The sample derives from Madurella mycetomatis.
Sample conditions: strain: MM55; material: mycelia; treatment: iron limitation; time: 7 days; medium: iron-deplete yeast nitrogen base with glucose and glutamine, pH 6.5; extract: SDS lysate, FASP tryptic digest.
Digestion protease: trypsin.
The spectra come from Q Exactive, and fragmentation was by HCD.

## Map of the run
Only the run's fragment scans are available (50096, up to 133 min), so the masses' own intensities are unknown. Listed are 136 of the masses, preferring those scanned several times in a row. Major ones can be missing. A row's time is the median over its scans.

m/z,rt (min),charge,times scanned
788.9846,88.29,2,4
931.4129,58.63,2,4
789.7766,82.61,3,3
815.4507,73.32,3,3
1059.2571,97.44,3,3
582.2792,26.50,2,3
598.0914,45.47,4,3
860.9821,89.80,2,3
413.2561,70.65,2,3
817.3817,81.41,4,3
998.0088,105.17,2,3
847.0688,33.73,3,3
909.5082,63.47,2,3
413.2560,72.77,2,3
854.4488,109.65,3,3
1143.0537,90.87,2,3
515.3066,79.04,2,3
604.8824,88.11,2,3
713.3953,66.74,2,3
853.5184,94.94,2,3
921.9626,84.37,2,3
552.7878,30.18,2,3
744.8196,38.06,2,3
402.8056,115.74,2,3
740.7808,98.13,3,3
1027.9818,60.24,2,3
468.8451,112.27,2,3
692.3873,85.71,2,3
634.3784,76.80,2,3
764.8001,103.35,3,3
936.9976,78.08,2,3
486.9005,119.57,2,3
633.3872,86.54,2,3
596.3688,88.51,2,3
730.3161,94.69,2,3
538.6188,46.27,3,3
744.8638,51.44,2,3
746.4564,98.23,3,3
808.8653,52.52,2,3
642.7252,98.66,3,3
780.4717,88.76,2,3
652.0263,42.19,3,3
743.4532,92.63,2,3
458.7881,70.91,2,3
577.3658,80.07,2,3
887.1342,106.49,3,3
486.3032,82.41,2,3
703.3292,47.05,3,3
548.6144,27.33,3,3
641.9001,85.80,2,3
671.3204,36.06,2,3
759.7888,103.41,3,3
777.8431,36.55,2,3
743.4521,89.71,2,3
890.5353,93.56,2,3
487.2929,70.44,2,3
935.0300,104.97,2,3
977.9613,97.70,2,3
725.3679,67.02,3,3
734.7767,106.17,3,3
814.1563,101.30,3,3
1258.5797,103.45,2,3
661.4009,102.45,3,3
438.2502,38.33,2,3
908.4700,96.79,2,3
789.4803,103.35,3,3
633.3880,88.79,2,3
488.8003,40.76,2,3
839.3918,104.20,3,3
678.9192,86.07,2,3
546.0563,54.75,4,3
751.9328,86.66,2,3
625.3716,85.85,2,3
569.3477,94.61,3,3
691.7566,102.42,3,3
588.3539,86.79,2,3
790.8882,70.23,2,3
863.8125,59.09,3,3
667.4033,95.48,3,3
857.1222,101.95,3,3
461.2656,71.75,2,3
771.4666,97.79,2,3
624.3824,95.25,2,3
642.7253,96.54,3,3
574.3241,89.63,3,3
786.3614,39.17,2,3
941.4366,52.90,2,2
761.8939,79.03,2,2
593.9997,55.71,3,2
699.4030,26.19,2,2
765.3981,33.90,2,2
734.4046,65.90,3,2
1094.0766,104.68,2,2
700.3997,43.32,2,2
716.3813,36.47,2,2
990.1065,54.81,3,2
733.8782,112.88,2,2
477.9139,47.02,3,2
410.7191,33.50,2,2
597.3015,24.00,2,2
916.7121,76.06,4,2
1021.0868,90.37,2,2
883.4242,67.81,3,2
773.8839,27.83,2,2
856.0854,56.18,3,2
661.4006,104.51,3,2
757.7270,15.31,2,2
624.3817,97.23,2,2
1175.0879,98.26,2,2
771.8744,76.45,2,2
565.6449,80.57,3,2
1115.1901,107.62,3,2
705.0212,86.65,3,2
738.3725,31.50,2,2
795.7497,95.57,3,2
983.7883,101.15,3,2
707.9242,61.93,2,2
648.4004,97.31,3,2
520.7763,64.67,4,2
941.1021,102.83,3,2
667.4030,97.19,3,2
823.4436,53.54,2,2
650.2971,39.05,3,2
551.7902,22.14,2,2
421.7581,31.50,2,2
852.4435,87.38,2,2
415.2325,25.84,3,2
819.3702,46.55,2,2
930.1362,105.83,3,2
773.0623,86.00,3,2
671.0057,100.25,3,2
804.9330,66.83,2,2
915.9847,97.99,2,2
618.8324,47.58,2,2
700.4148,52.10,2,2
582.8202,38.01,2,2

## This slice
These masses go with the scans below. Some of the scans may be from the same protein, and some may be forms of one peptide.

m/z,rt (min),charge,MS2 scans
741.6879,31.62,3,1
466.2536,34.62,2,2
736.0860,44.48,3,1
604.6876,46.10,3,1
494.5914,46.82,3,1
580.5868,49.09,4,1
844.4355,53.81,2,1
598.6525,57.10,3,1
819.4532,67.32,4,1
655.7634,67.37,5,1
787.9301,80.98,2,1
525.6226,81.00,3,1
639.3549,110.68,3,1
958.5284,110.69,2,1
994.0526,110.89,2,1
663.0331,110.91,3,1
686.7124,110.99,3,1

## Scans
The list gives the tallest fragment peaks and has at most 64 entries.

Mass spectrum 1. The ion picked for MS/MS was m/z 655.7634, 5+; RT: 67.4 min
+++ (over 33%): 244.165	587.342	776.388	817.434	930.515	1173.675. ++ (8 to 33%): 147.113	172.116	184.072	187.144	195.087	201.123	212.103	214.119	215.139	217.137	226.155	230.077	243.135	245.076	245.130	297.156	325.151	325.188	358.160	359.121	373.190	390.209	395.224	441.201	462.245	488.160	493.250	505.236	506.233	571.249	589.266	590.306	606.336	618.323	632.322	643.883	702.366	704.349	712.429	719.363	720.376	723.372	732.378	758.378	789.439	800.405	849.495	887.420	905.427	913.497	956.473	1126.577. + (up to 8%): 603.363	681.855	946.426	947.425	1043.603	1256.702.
Annotation:
244.165: y2
587.342: y10++
1173.675: y10
723.372: b13-H2O++
230.077: b2
849.495: y7
704.349: PNIHQN internal
214.119: GGV internal
226.155: y2-H2O
732.378: b13++
359.121: b3
147.113: y1
488.160: b4
643.883: y11++
632.322: b11++
493.250: NIHQ internal
590.306: PNIHQ internal
325.188: LPN internal
712.429: y6
462.245: PNIH internal
1126.577: b10
956.473: b8
681.855: b12++
First choice: NDEELNKLLGHVTIAQGGVLPNIHQNLLPK
Match probability: 90%
Competing matches: -

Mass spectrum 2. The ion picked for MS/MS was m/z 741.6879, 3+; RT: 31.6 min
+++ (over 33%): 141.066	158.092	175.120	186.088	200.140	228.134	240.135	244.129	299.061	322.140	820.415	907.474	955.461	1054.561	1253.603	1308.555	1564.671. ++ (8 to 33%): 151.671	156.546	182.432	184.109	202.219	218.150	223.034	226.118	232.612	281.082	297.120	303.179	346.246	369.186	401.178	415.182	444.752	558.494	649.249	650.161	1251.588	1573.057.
Annotation: none
First choice: unidentified

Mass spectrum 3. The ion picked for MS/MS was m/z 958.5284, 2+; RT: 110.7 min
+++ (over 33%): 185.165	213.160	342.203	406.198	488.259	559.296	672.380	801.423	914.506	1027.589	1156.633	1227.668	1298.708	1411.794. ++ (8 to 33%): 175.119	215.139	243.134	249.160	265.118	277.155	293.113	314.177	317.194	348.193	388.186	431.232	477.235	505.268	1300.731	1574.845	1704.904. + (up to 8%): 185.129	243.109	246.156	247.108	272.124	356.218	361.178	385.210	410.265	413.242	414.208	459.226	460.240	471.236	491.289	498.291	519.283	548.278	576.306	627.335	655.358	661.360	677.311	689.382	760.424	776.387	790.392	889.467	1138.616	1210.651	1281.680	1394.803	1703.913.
Annotation:
1298.708: y13
1227.668: y12
914.506: y9
1027.589: y10
213.160: b2
1156.633: y11
801.423: y8
672.380: y7
342.203: b3
185.165: a2
406.198: LEY internal
488.259: y5
559.296: y6
1411.794: y14
243.134: LE internal
175.119: y1
277.155: YL internal
293.113: EY internal
265.118: EY-CO internal
388.186: LEY-H2O internal
1574.845: y15
505.268: b4
348.193: YLA internal
249.160: YL-CO internal
431.232: y4
317.194: y3
215.139: LE-CO internal
1704.904: y16 iso1
477.235: EYLA internal
385.210: LAAE internal
243.109: AGN internal
356.218: EIL internal
519.283: LEYL internal
185.129: LA internal
1703.913: y16
272.124: AAE internal
760.424: b7
246.156: y2
414.208: y4-NH3
655.358: y7-NH3
1281.680: y13-NH3
889.467: b8
1210.651: y12-NH3
1138.616: y11-H2O
471.236: y5-NH3
689.382: b6
First choice: VLEYLAAEILELAGNAAR
Match probability: 99%
Competing matches: -

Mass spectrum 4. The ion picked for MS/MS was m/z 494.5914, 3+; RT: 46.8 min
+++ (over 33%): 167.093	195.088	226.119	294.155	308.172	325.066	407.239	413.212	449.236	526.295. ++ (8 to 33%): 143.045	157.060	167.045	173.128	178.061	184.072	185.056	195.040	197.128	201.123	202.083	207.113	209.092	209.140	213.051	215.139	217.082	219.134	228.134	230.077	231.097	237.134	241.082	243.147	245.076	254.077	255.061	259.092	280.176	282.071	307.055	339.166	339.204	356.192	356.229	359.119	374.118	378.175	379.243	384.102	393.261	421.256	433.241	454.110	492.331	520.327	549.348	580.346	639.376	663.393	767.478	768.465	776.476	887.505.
Annotation:
526.295: y5
413.212: y4
213.051: b2-NH3
230.077: b2
356.192: y3
202.083: a2
639.376: y6
219.134: y2
207.113: y4++
201.123: y2-H2O
767.478: y7
359.119: b3
First choice: NDEELNKLLGHVT
Match probability: 99%
Competing matches: -

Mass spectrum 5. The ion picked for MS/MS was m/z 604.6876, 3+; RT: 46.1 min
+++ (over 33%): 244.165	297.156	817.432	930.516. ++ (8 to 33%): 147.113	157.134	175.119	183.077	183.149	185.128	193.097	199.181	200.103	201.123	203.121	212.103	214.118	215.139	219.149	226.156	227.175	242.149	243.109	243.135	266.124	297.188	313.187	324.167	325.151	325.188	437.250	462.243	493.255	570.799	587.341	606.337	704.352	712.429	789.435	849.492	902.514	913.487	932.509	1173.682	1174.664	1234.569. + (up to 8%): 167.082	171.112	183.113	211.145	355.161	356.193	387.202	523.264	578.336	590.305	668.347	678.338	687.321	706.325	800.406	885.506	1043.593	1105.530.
Compared with scan 1, the neutral mass is about 1462.74 Da lighter. Recurring here: scan 1's y1, y2, y6, y7, y10 and y10++.
Annotation:
244.165: y2
157.134: a2
214.118: GGV internal
1173.682: y10
147.113: y1
849.492: y7
226.156: y2-H2O
704.352: PNIHQN internal
587.341: y10++
493.255: NIHQ internal
185.128: b2
243.109: QGG internal
462.243: PNIH internal
313.187: b3
712.429: y6
325.188: LPN internal
590.305: PNIHQ internal
356.193: QNL internal
First choice: IAQGGVLPNIHQNLLPK
Match probability: 90%
Competing matches: -

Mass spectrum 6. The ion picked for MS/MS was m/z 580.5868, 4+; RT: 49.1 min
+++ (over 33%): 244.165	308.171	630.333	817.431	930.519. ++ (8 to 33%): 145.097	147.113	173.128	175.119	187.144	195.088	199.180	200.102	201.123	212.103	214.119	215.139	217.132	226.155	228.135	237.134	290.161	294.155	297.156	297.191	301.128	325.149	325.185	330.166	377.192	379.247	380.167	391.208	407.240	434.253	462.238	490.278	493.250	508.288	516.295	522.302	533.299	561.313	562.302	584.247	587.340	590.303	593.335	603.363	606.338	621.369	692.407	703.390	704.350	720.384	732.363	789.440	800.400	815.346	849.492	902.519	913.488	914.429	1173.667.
Compared with scan 5, this peptide measures about 507.28 Da heavier. The peaks in common include scan 5's y1, y2, y7, y10 and y10++. Moved by the same mass: that scan's b2 to 692.407 (b7 here).
Annotation:
244.165: y2
308.171: b3
508.288: b5
490.278: b5-H2O
603.363: b6-H2O
147.113: y1
1173.667: y10
587.340: y10++
214.119: GGV internal
692.407: b7
849.492: y7
493.250: NIHQ internal
704.350: PNIHQN internal
226.155: y2-H2O
621.369: b6
407.240: b4
590.303: PNIHQ internal
294.155: GHV internal
325.185: LPN internal
380.167: HQN internal
290.161: b3-H2O
379.247: a4
First choice: LGHVTIAQGGVLPNIHQNLLPK
Match probability: 90%
Competing matches: -

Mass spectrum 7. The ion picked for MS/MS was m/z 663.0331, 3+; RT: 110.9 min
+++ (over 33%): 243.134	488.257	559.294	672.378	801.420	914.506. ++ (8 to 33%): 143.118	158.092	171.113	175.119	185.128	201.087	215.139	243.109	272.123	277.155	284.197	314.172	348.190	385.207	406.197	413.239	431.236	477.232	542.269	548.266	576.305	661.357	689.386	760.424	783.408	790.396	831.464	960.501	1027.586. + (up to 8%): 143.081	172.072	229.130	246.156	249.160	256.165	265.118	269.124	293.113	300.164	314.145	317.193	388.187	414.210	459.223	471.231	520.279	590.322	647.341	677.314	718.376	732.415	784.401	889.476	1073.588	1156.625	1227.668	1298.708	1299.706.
Relative to scan 3, the neutral mass is about 71.04 Da heavier. Recurring here: scan 3's y6, y7, y8, y9, y10, y11, y12 and y13. Moved by the same mass: scan 3's b2 to 284.197 (b3 here), b3 to 413.239 (b4 here), b4 to 576.305 (b5 here), b6 to 760.424 (b7 here), b7 to 831.464 (b8 here).
Annotation:
559.294: y6
488.257: y5
672.378: y7
801.420: y8
243.134: LE internal
914.506: y9
143.118: a2
171.113: b2
175.119: y1
406.197: LEY internal
215.139: LE-CO internal
960.501: b9
243.109: AGN internal
760.424: b7
272.123: AAE internal
689.386: b6
284.197: b3
431.236: y4
831.464: b8
477.232: EYLA internal
783.408: y8-H2O
348.190: YLA internal
201.087: AE internal
277.155: YL internal
542.269: y6-NH3
576.305: b5
385.207: LAAE internal
413.239: b4
158.092: y1-NH3
1027.586: y10
314.172: AEI internal
185.128: LA internal
249.160: YL-CO internal
1227.668: y12
300.164: y3-NH3
388.187: LEY-H2O internal
314.145: AGNA internal
317.193: y3
293.113: EY internal
172.072: GN internal
229.130: y2-NH3
414.210: y4-NH3
1156.625: y11
1299.706: y13 iso1
471.231: y5-NH3
265.118: EY-CO internal
1298.708: y13
246.156: y2
143.081: AA internal
256.165: LAA internal
1073.588: b10
784.401: y8-NH3
First choice: AVLEYLAAEILELAGNAAR
Match probability: 99%
Competing matches: -

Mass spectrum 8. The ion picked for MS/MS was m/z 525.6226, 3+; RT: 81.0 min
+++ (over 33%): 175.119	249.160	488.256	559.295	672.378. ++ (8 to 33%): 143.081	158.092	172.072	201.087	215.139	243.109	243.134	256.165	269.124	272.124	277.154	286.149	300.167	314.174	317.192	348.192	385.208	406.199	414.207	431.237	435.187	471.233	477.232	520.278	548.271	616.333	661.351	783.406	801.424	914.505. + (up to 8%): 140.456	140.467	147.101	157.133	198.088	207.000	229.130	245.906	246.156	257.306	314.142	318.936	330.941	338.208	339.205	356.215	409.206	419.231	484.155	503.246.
Against scan 3, this peptide measures about 341.20 Da lighter. Recurring here: scan 3's y2, y3, y4, y5, y6, y7, y8 and y9. Shifted by that mass: scan 3's b6 to 348.192 (b3 here), b7 to 419.231 (b4 here), b8 to 548.271 (b5 here).
Annotation:
488.256: y5
559.295: y6
672.378: y7
175.119: y1
249.160: a2
801.424: y8
272.124: AAE internal
277.154: b2
243.109: AGN internal
385.208: LAAE internal
431.237: y4
471.233: y5-NH3
215.139: EI-CO internal
143.081: AA internal
243.134: EI internal
914.505: y9
201.087: AE internal
548.271: b5
348.192: b3
172.072: GN internal
300.167: y3-NH3
661.351: b6
520.278: a5
314.174: AEI internal
783.406: y8-H2O
414.207: y4-NH3
256.165: LAA internal
317.192: y3
158.092: y1-NH3
229.130: y2-NH3
338.208: EIL-H2O internal
246.156: y2
356.215: EIL internal
419.231: b4
First choice: YLAAEILELAGNAAR
Match probability: 99%
Competing matches: -

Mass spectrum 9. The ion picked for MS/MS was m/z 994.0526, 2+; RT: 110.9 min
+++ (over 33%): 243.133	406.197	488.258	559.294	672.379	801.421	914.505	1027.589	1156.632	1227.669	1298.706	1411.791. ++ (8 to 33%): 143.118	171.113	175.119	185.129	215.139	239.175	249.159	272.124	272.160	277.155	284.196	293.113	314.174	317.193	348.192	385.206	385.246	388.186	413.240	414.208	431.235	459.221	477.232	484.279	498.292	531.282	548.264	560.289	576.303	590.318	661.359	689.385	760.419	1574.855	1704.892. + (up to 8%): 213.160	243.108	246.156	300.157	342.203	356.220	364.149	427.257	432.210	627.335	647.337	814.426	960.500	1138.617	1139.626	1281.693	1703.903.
The same neutral mass as scan 7, in a different charge state and at about the same time. Shared peaks include that scan's y6, y7, y8, y9, y10, y11, y12 and y13.
Annotation:
1298.706: y13
1227.669: y12
914.505: y9
1027.589: y10
1156.632: y11
672.379: y7
801.421: y8
243.133: LE internal
1411.791: y14
488.258: y5
559.294: y6
406.197: LEY internal
171.113: b2
284.196: b3
175.119: y1
1574.855: y15
413.240: b4
477.232: EYLA internal
143.118: a2
348.192: YLA internal
576.303: b5
317.193: y3
388.186: LEY-H2O internal
215.139: LE-CO internal
431.235: y4
293.113: EY internal
277.155: YL internal
1704.892: y16 iso1
249.159: YL-CO internal
385.206: LAAE internal
385.246: a4
689.385: b6
185.129: LA internal
272.124: AAE internal
760.419: b7
414.208: y4-NH3
1703.903: y16
342.203: VLE internal
246.156: y2
213.160: VL internal
427.257: AEIL internal
243.108: AGN internal
356.220: EIL internal
1139.626: y11-H2O iso1
1138.617: y11-H2O
960.500: b9
First choice: AVLEYLAAEILELAGNAAR
Match probability: 90%
Competing matches: -

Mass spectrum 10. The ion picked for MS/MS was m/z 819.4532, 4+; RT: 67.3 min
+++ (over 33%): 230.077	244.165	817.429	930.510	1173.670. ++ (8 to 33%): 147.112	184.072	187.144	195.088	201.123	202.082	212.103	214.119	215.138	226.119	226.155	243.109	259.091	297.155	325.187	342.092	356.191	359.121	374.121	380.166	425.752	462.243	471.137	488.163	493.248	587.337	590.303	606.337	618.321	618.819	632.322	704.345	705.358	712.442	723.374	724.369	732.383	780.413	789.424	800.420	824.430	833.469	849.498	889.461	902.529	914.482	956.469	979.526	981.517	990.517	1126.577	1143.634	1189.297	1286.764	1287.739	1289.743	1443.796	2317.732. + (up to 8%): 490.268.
The same neutral mass as scan 1, in a different charge state and at about the same time. Shared peaks include scan 1's b11++, b13++, y1, y2, y6, y7, y10 and y10++.
Annotation:
244.165: y2
1173.670: y10
230.077: b2
359.121: b3
723.374: b13-H2O++
488.163: b4
587.337: y10++
1126.577: b10
704.345: PNIHQN internal
632.322: b11++
147.112: y1
212.103: PN internal
732.383: b13++
956.469: b8
226.155: y2-H2O
849.498: y7
590.303: PNIHQ internal
195.088: GH internal
325.187: LPN internal
356.191: QNL internal
471.137: b4-NH3
342.092: b3-NH3
712.442: y6
1286.764: y11
187.144: TI-CO internal
824.430: b15++
780.413: b14-NH3++
374.121: DEE internal
215.138: TI internal
243.109: QN internal
380.166: HQN internal
201.123: VT internal
214.119: GGV internal
202.082: a2
259.091: EE internal
First choice: NDEELNKLLGHVTIAQGGVLPNIHQNLLPK
Match probability: 90%
Competing matches: -

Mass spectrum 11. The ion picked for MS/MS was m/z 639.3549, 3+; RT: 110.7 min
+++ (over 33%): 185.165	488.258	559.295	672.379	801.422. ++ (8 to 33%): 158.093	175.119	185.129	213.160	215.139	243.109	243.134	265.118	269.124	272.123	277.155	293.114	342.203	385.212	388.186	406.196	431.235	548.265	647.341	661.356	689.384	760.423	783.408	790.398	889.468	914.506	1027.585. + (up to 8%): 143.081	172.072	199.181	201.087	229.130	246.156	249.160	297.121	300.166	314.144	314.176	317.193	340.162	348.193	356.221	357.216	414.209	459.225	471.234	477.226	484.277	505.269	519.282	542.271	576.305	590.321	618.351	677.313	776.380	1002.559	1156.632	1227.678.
Same neutral mass as scan 3, at another charge and at about the same time. The peaks in common include that scan's y5, y6, y7, y8, y9, y10, y11 and y12.
Annotation:
488.258: y5
559.295: y6
672.379: y7
801.422: y8
185.165: a2
914.506: y9
243.134: LE internal
175.119: y1
213.160: b2
889.468: b8
215.139: LE-CO internal
406.196: LEY internal
243.109: AGN internal
342.203: b3
689.384: b6
760.423: b7
431.235: y4
272.123: AAE internal
265.118: EY-CO internal
783.408: y8-H2O
277.155: YL internal
158.093: y1-NH3
388.186: LEY-H2O internal
293.114: EY internal
1027.585: y10
185.129: LA internal
201.087: AE internal
229.130: y2-NH3
471.234: y5-NH3
414.209: y4-NH3
542.271: y6-NH3
1227.678: y12
300.166: y3-NH3
519.282: LEYL internal
317.193: y3
172.072: GN internal
505.269: b4
1002.559: b9
356.221: EIL internal
348.193: YLA internal
143.081: AA internal
246.156: y2
618.351: b5
249.160: YL-CO internal
314.144: AGNA internal
1156.632: y11
First choice: VLEYLAAEILELAGNAAR
Match probability: 99%
Competing matches: -

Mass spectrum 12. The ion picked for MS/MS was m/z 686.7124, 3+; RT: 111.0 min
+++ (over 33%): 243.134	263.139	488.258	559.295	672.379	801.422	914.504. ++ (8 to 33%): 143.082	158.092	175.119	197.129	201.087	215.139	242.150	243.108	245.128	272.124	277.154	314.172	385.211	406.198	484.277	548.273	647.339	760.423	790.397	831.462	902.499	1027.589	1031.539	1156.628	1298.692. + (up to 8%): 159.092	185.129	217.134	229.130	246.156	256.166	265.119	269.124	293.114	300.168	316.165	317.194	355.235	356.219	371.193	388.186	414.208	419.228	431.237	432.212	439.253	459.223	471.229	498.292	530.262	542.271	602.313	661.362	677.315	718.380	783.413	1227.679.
Against scan 9, the neutral mass is about 71.02 Da heavier. The peaks in common include that scan's y5, y6, y7, y8, y9, y10, y11 and y12. Moved by the same mass: that scan's b4 to 484.277 (b5 here), b5 to 647.339 (b6 here), b6 to 760.423 (b7 here), b7 to 831.462 (b8 here), b9 to 1031.539 (b10 here).
Annotation:
488.258: y5
559.295: y6
672.379: y7
801.422: y8
914.504: y9
243.134: LE internal
242.150: b3
175.119: y1
143.082: b2
215.139: LE-CO internal
760.423: b7
647.339: b6
385.211: LAAE internal
902.499: b9
314.172: AEI internal
243.108: AGN internal
831.462: b8
272.124: AAE internal
1031.539: b10
406.198: LEY internal
1156.628: y11
484.277: b5
158.092: y1-NH3
277.154: YL internal
201.087: AE internal
1027.589: y10
293.114: EY internal
431.237: y4
229.130: y2-NH3
414.208: y4-NH3
317.194: y3
783.413: y8-H2O
1227.679: y12
246.156: y2
256.166: LAA internal
356.219: EIL internal
300.168: y3-NH3
542.271: y6-NH3
265.119: EY-CO internal
471.229: y5-NH3
185.129: LA internal
419.228: YLAA internal
355.235: b4
388.186: LEY-H2O internal
371.193: ELAG internal
First choice: AAVLEYLAAEILELAGNAAR
Match probability: 99%
Competing matches: -

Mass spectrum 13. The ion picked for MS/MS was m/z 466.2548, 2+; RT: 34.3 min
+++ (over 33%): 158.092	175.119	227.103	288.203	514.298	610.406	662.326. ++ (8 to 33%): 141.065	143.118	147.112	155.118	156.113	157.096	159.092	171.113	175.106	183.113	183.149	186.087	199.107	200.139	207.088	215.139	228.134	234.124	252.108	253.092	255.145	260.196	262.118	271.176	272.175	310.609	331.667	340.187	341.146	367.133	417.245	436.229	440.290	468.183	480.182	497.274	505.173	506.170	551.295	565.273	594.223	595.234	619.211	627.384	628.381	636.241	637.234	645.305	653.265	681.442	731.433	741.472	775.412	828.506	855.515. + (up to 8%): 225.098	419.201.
Annotation:
662.326: y5
175.119: y1
158.092: y1-NH3
565.273: y4
436.229: y3
341.146: PEN internal
157.096: b2
340.187: IPE internal
331.667: y5++
645.305: y5-NH3
775.412: y6
419.201: y3-NH3
First choice: GVIPENFR
Match probability: 80%
Competing matches: -
Likely co-fragmented peptide: NATDHNLLPEIR/3 at m/z 464.91, with b2 186.087, y2 288.203, y3 417.245, y4 514.298, y5 627.384, b6 653.265

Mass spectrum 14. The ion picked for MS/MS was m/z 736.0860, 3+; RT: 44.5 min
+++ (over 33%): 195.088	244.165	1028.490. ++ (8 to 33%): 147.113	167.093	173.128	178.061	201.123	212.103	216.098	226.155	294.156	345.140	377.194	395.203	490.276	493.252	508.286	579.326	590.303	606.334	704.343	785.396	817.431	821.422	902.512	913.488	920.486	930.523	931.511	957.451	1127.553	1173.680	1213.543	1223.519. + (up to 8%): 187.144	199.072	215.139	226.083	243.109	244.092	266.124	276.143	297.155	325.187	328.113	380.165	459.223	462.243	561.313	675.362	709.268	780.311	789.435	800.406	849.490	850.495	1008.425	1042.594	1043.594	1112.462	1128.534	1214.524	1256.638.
Against scan 6, the neutral mass is about 113.08 Da lighter. Recurring here: that scan's y1, y2, y7 and y10. Moved by the same mass: that scan's b3 to 195.088 (b2 here), b4 to 294.156 (b3 here), b5 to 395.203 (b4 here), b6 to 508.286 (b5 here), b7 to 579.326 (b6 here).
Annotation:
195.088: b2
244.165: y2
294.156: b3
377.194: b4-H2O
1173.680: y10
395.203: b4
920.486: b10
821.422: b9
704.343: PNIHQN internal
490.276: b5-H2O
167.093: a2
212.103: PN internal
579.326: b6
226.155: y2-H2O
590.303: PNIHQ internal
201.123: VT internal
508.286: b5
147.113: y1
493.252: NIHQ internal
173.128: VT-CO internal
325.187: LPN internal
561.313: b6-H2O
215.139: TI internal
850.495: y7 iso1
276.143: b3-H2O
849.490: y7
243.109: QN internal
187.144: TI-CO internal
462.243: PNIH internal
380.165: HQN internal
266.124: HQ internal
First choice: GHVTIAQGGVLPNIHQNLLPK
Match probability: 99%
Competing matches: -

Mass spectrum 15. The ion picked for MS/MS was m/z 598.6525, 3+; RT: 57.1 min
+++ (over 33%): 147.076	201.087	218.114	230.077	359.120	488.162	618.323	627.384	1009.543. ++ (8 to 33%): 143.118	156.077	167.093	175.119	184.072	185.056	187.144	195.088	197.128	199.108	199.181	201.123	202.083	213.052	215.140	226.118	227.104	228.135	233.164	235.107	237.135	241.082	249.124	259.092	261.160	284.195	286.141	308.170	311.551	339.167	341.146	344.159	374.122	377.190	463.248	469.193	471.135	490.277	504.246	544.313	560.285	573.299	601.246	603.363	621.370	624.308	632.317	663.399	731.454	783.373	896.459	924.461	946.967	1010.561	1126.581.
Compared with scan 1, the neutral mass is about 1480.84 Da lighter. Recurring here: that scan's b2, b3, b4, b10 and b11++.
Annotation:
147.076: y1
230.077: b2
359.120: b3
218.114: y2
488.162: b4
201.087: y2-NH3
202.083: a2
1126.581: b10
374.122: DEE internal
308.170: LGH internal
632.317: b11++
471.135: b4-NH3
213.052: b2-NH3
601.246: b5
284.195: LLG internal
First choice: NDEELNKLLGHVTIAQ
Match probability: 99%
Competing matches: -

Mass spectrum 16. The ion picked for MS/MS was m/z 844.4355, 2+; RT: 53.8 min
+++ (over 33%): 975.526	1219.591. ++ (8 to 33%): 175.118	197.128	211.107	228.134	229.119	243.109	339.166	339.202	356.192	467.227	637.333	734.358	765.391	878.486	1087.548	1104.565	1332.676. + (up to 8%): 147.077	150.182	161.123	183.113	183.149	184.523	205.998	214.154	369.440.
Annotation:
975.526: y8
1219.591: y10
1104.565: y9
356.192: b3
243.109: NQ internal
175.118: y1
339.166: b3-NH3
228.134: b2
637.333: y5
765.391: y6
1332.676: y11
467.227: y3
211.107: b2-NH3
1087.548: y9-NH3
339.202: PLQ internal
229.119: LD internal
First choice: LNQLDEPLQAVYER
Match probability: 99%
Competing matches: -

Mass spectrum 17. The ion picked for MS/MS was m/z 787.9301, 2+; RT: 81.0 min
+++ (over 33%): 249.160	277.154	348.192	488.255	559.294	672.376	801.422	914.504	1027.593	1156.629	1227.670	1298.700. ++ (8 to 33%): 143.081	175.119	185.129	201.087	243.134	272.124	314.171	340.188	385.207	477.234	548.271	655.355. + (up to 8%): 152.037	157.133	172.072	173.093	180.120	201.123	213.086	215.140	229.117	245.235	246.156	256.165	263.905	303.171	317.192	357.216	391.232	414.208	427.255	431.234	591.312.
Same neutral mass as scan 8, at another charge and at about the same time. Recurring here: scan 8's y2, y3, y4, y5, y6, y7, y8 and y9.
Annotation:
914.504: y9
249.160: a2
277.154: b2
1027.593: y10
672.376: y7
801.422: y8
1298.700: y13
488.255: y5
1156.629: y11
559.294: y6
1227.670: y12
348.192: b3
272.124: AAE internal
175.119: y1
385.207: LAAE internal
243.134: EI internal
548.271: b5
314.171: AEI internal
143.081: AA internal
201.087: AE internal
185.129: LA internal
655.355: y7-NH3
246.156: y2
427.255: AEIL internal
431.234: y4
256.165: LAA internal
317.192: y3
414.208: y4-NH3
215.140: EI-CO internal
157.133: LA-CO internal
173.093: AE-CO internal
172.072: GN internal
First choice: YLAAEILELAGNAAR
Match probability: 99%
Competing matches: -

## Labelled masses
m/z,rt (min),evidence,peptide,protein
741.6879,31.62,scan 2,not assigned,-
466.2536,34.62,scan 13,GVIPENFR (uncertain),"Uncharacterized protein (A0A175WE48), if the peptide is right"
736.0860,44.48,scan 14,GHVTIAQGGVLPNIHQNLLPK,Histone H2A (A0A175VTM6)
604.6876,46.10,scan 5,IAQGGVLPNIHQNLLPK,Histone H2A (A0A175VTM6)
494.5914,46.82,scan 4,NDEELNKLLGHVT,Histone H2A (A0A175VTM6)
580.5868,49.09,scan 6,LGHVTIAQGGVLPNIHQNLLPK,Histone H2A (A0A175VTM6)
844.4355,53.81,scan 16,LNQLDEPLQAVYER,Uncharacterized protein (A0A175WE48)
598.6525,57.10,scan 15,NDEELNKLLGHVTIAQ,Histone H2A (A0A175VTM6)
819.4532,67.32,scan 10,NDEELNKLLGHVTIAQGGVLPNIHQNLLPK,Histone H2A (A0A175VTM6)
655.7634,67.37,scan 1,NDEELNKLLGHVTIAQGGVLPNIHQNLLPK,Histone H2A (A0A175VTM6)
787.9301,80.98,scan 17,YLAAEILELAGNAAR,Histone H2A (A0A175VTM6)
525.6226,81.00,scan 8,YLAAEILELAGNAAR,Histone H2A (A0A175VTM6)
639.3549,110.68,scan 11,VLEYLAAEILELAGNAAR,Histone H2A (A0A175VTM6)
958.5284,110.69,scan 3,VLEYLAAEILELAGNAAR,Histone H2A (A0A175VTM6)
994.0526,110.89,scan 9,AVLEYLAAEILELAGNAAR,Histone H2A (A0A175VTM6)
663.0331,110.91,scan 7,AVLEYLAAEILELAGNAAR,Histone H2A (A0A175VTM6)
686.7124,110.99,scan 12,AAVLEYLAAEILELAGNAAR,Histone H2A (A0A175VTM6)

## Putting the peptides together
- Scans 1, 3, 4, 5, 6, 7, 8, 9, 10, 11, 12, 14, 15 and 17: 10 peptides of Histone H2A (MMYC01_207310, A0A175VTM6). These scans cover residues 55-74 and 92-121 of its 134 residues.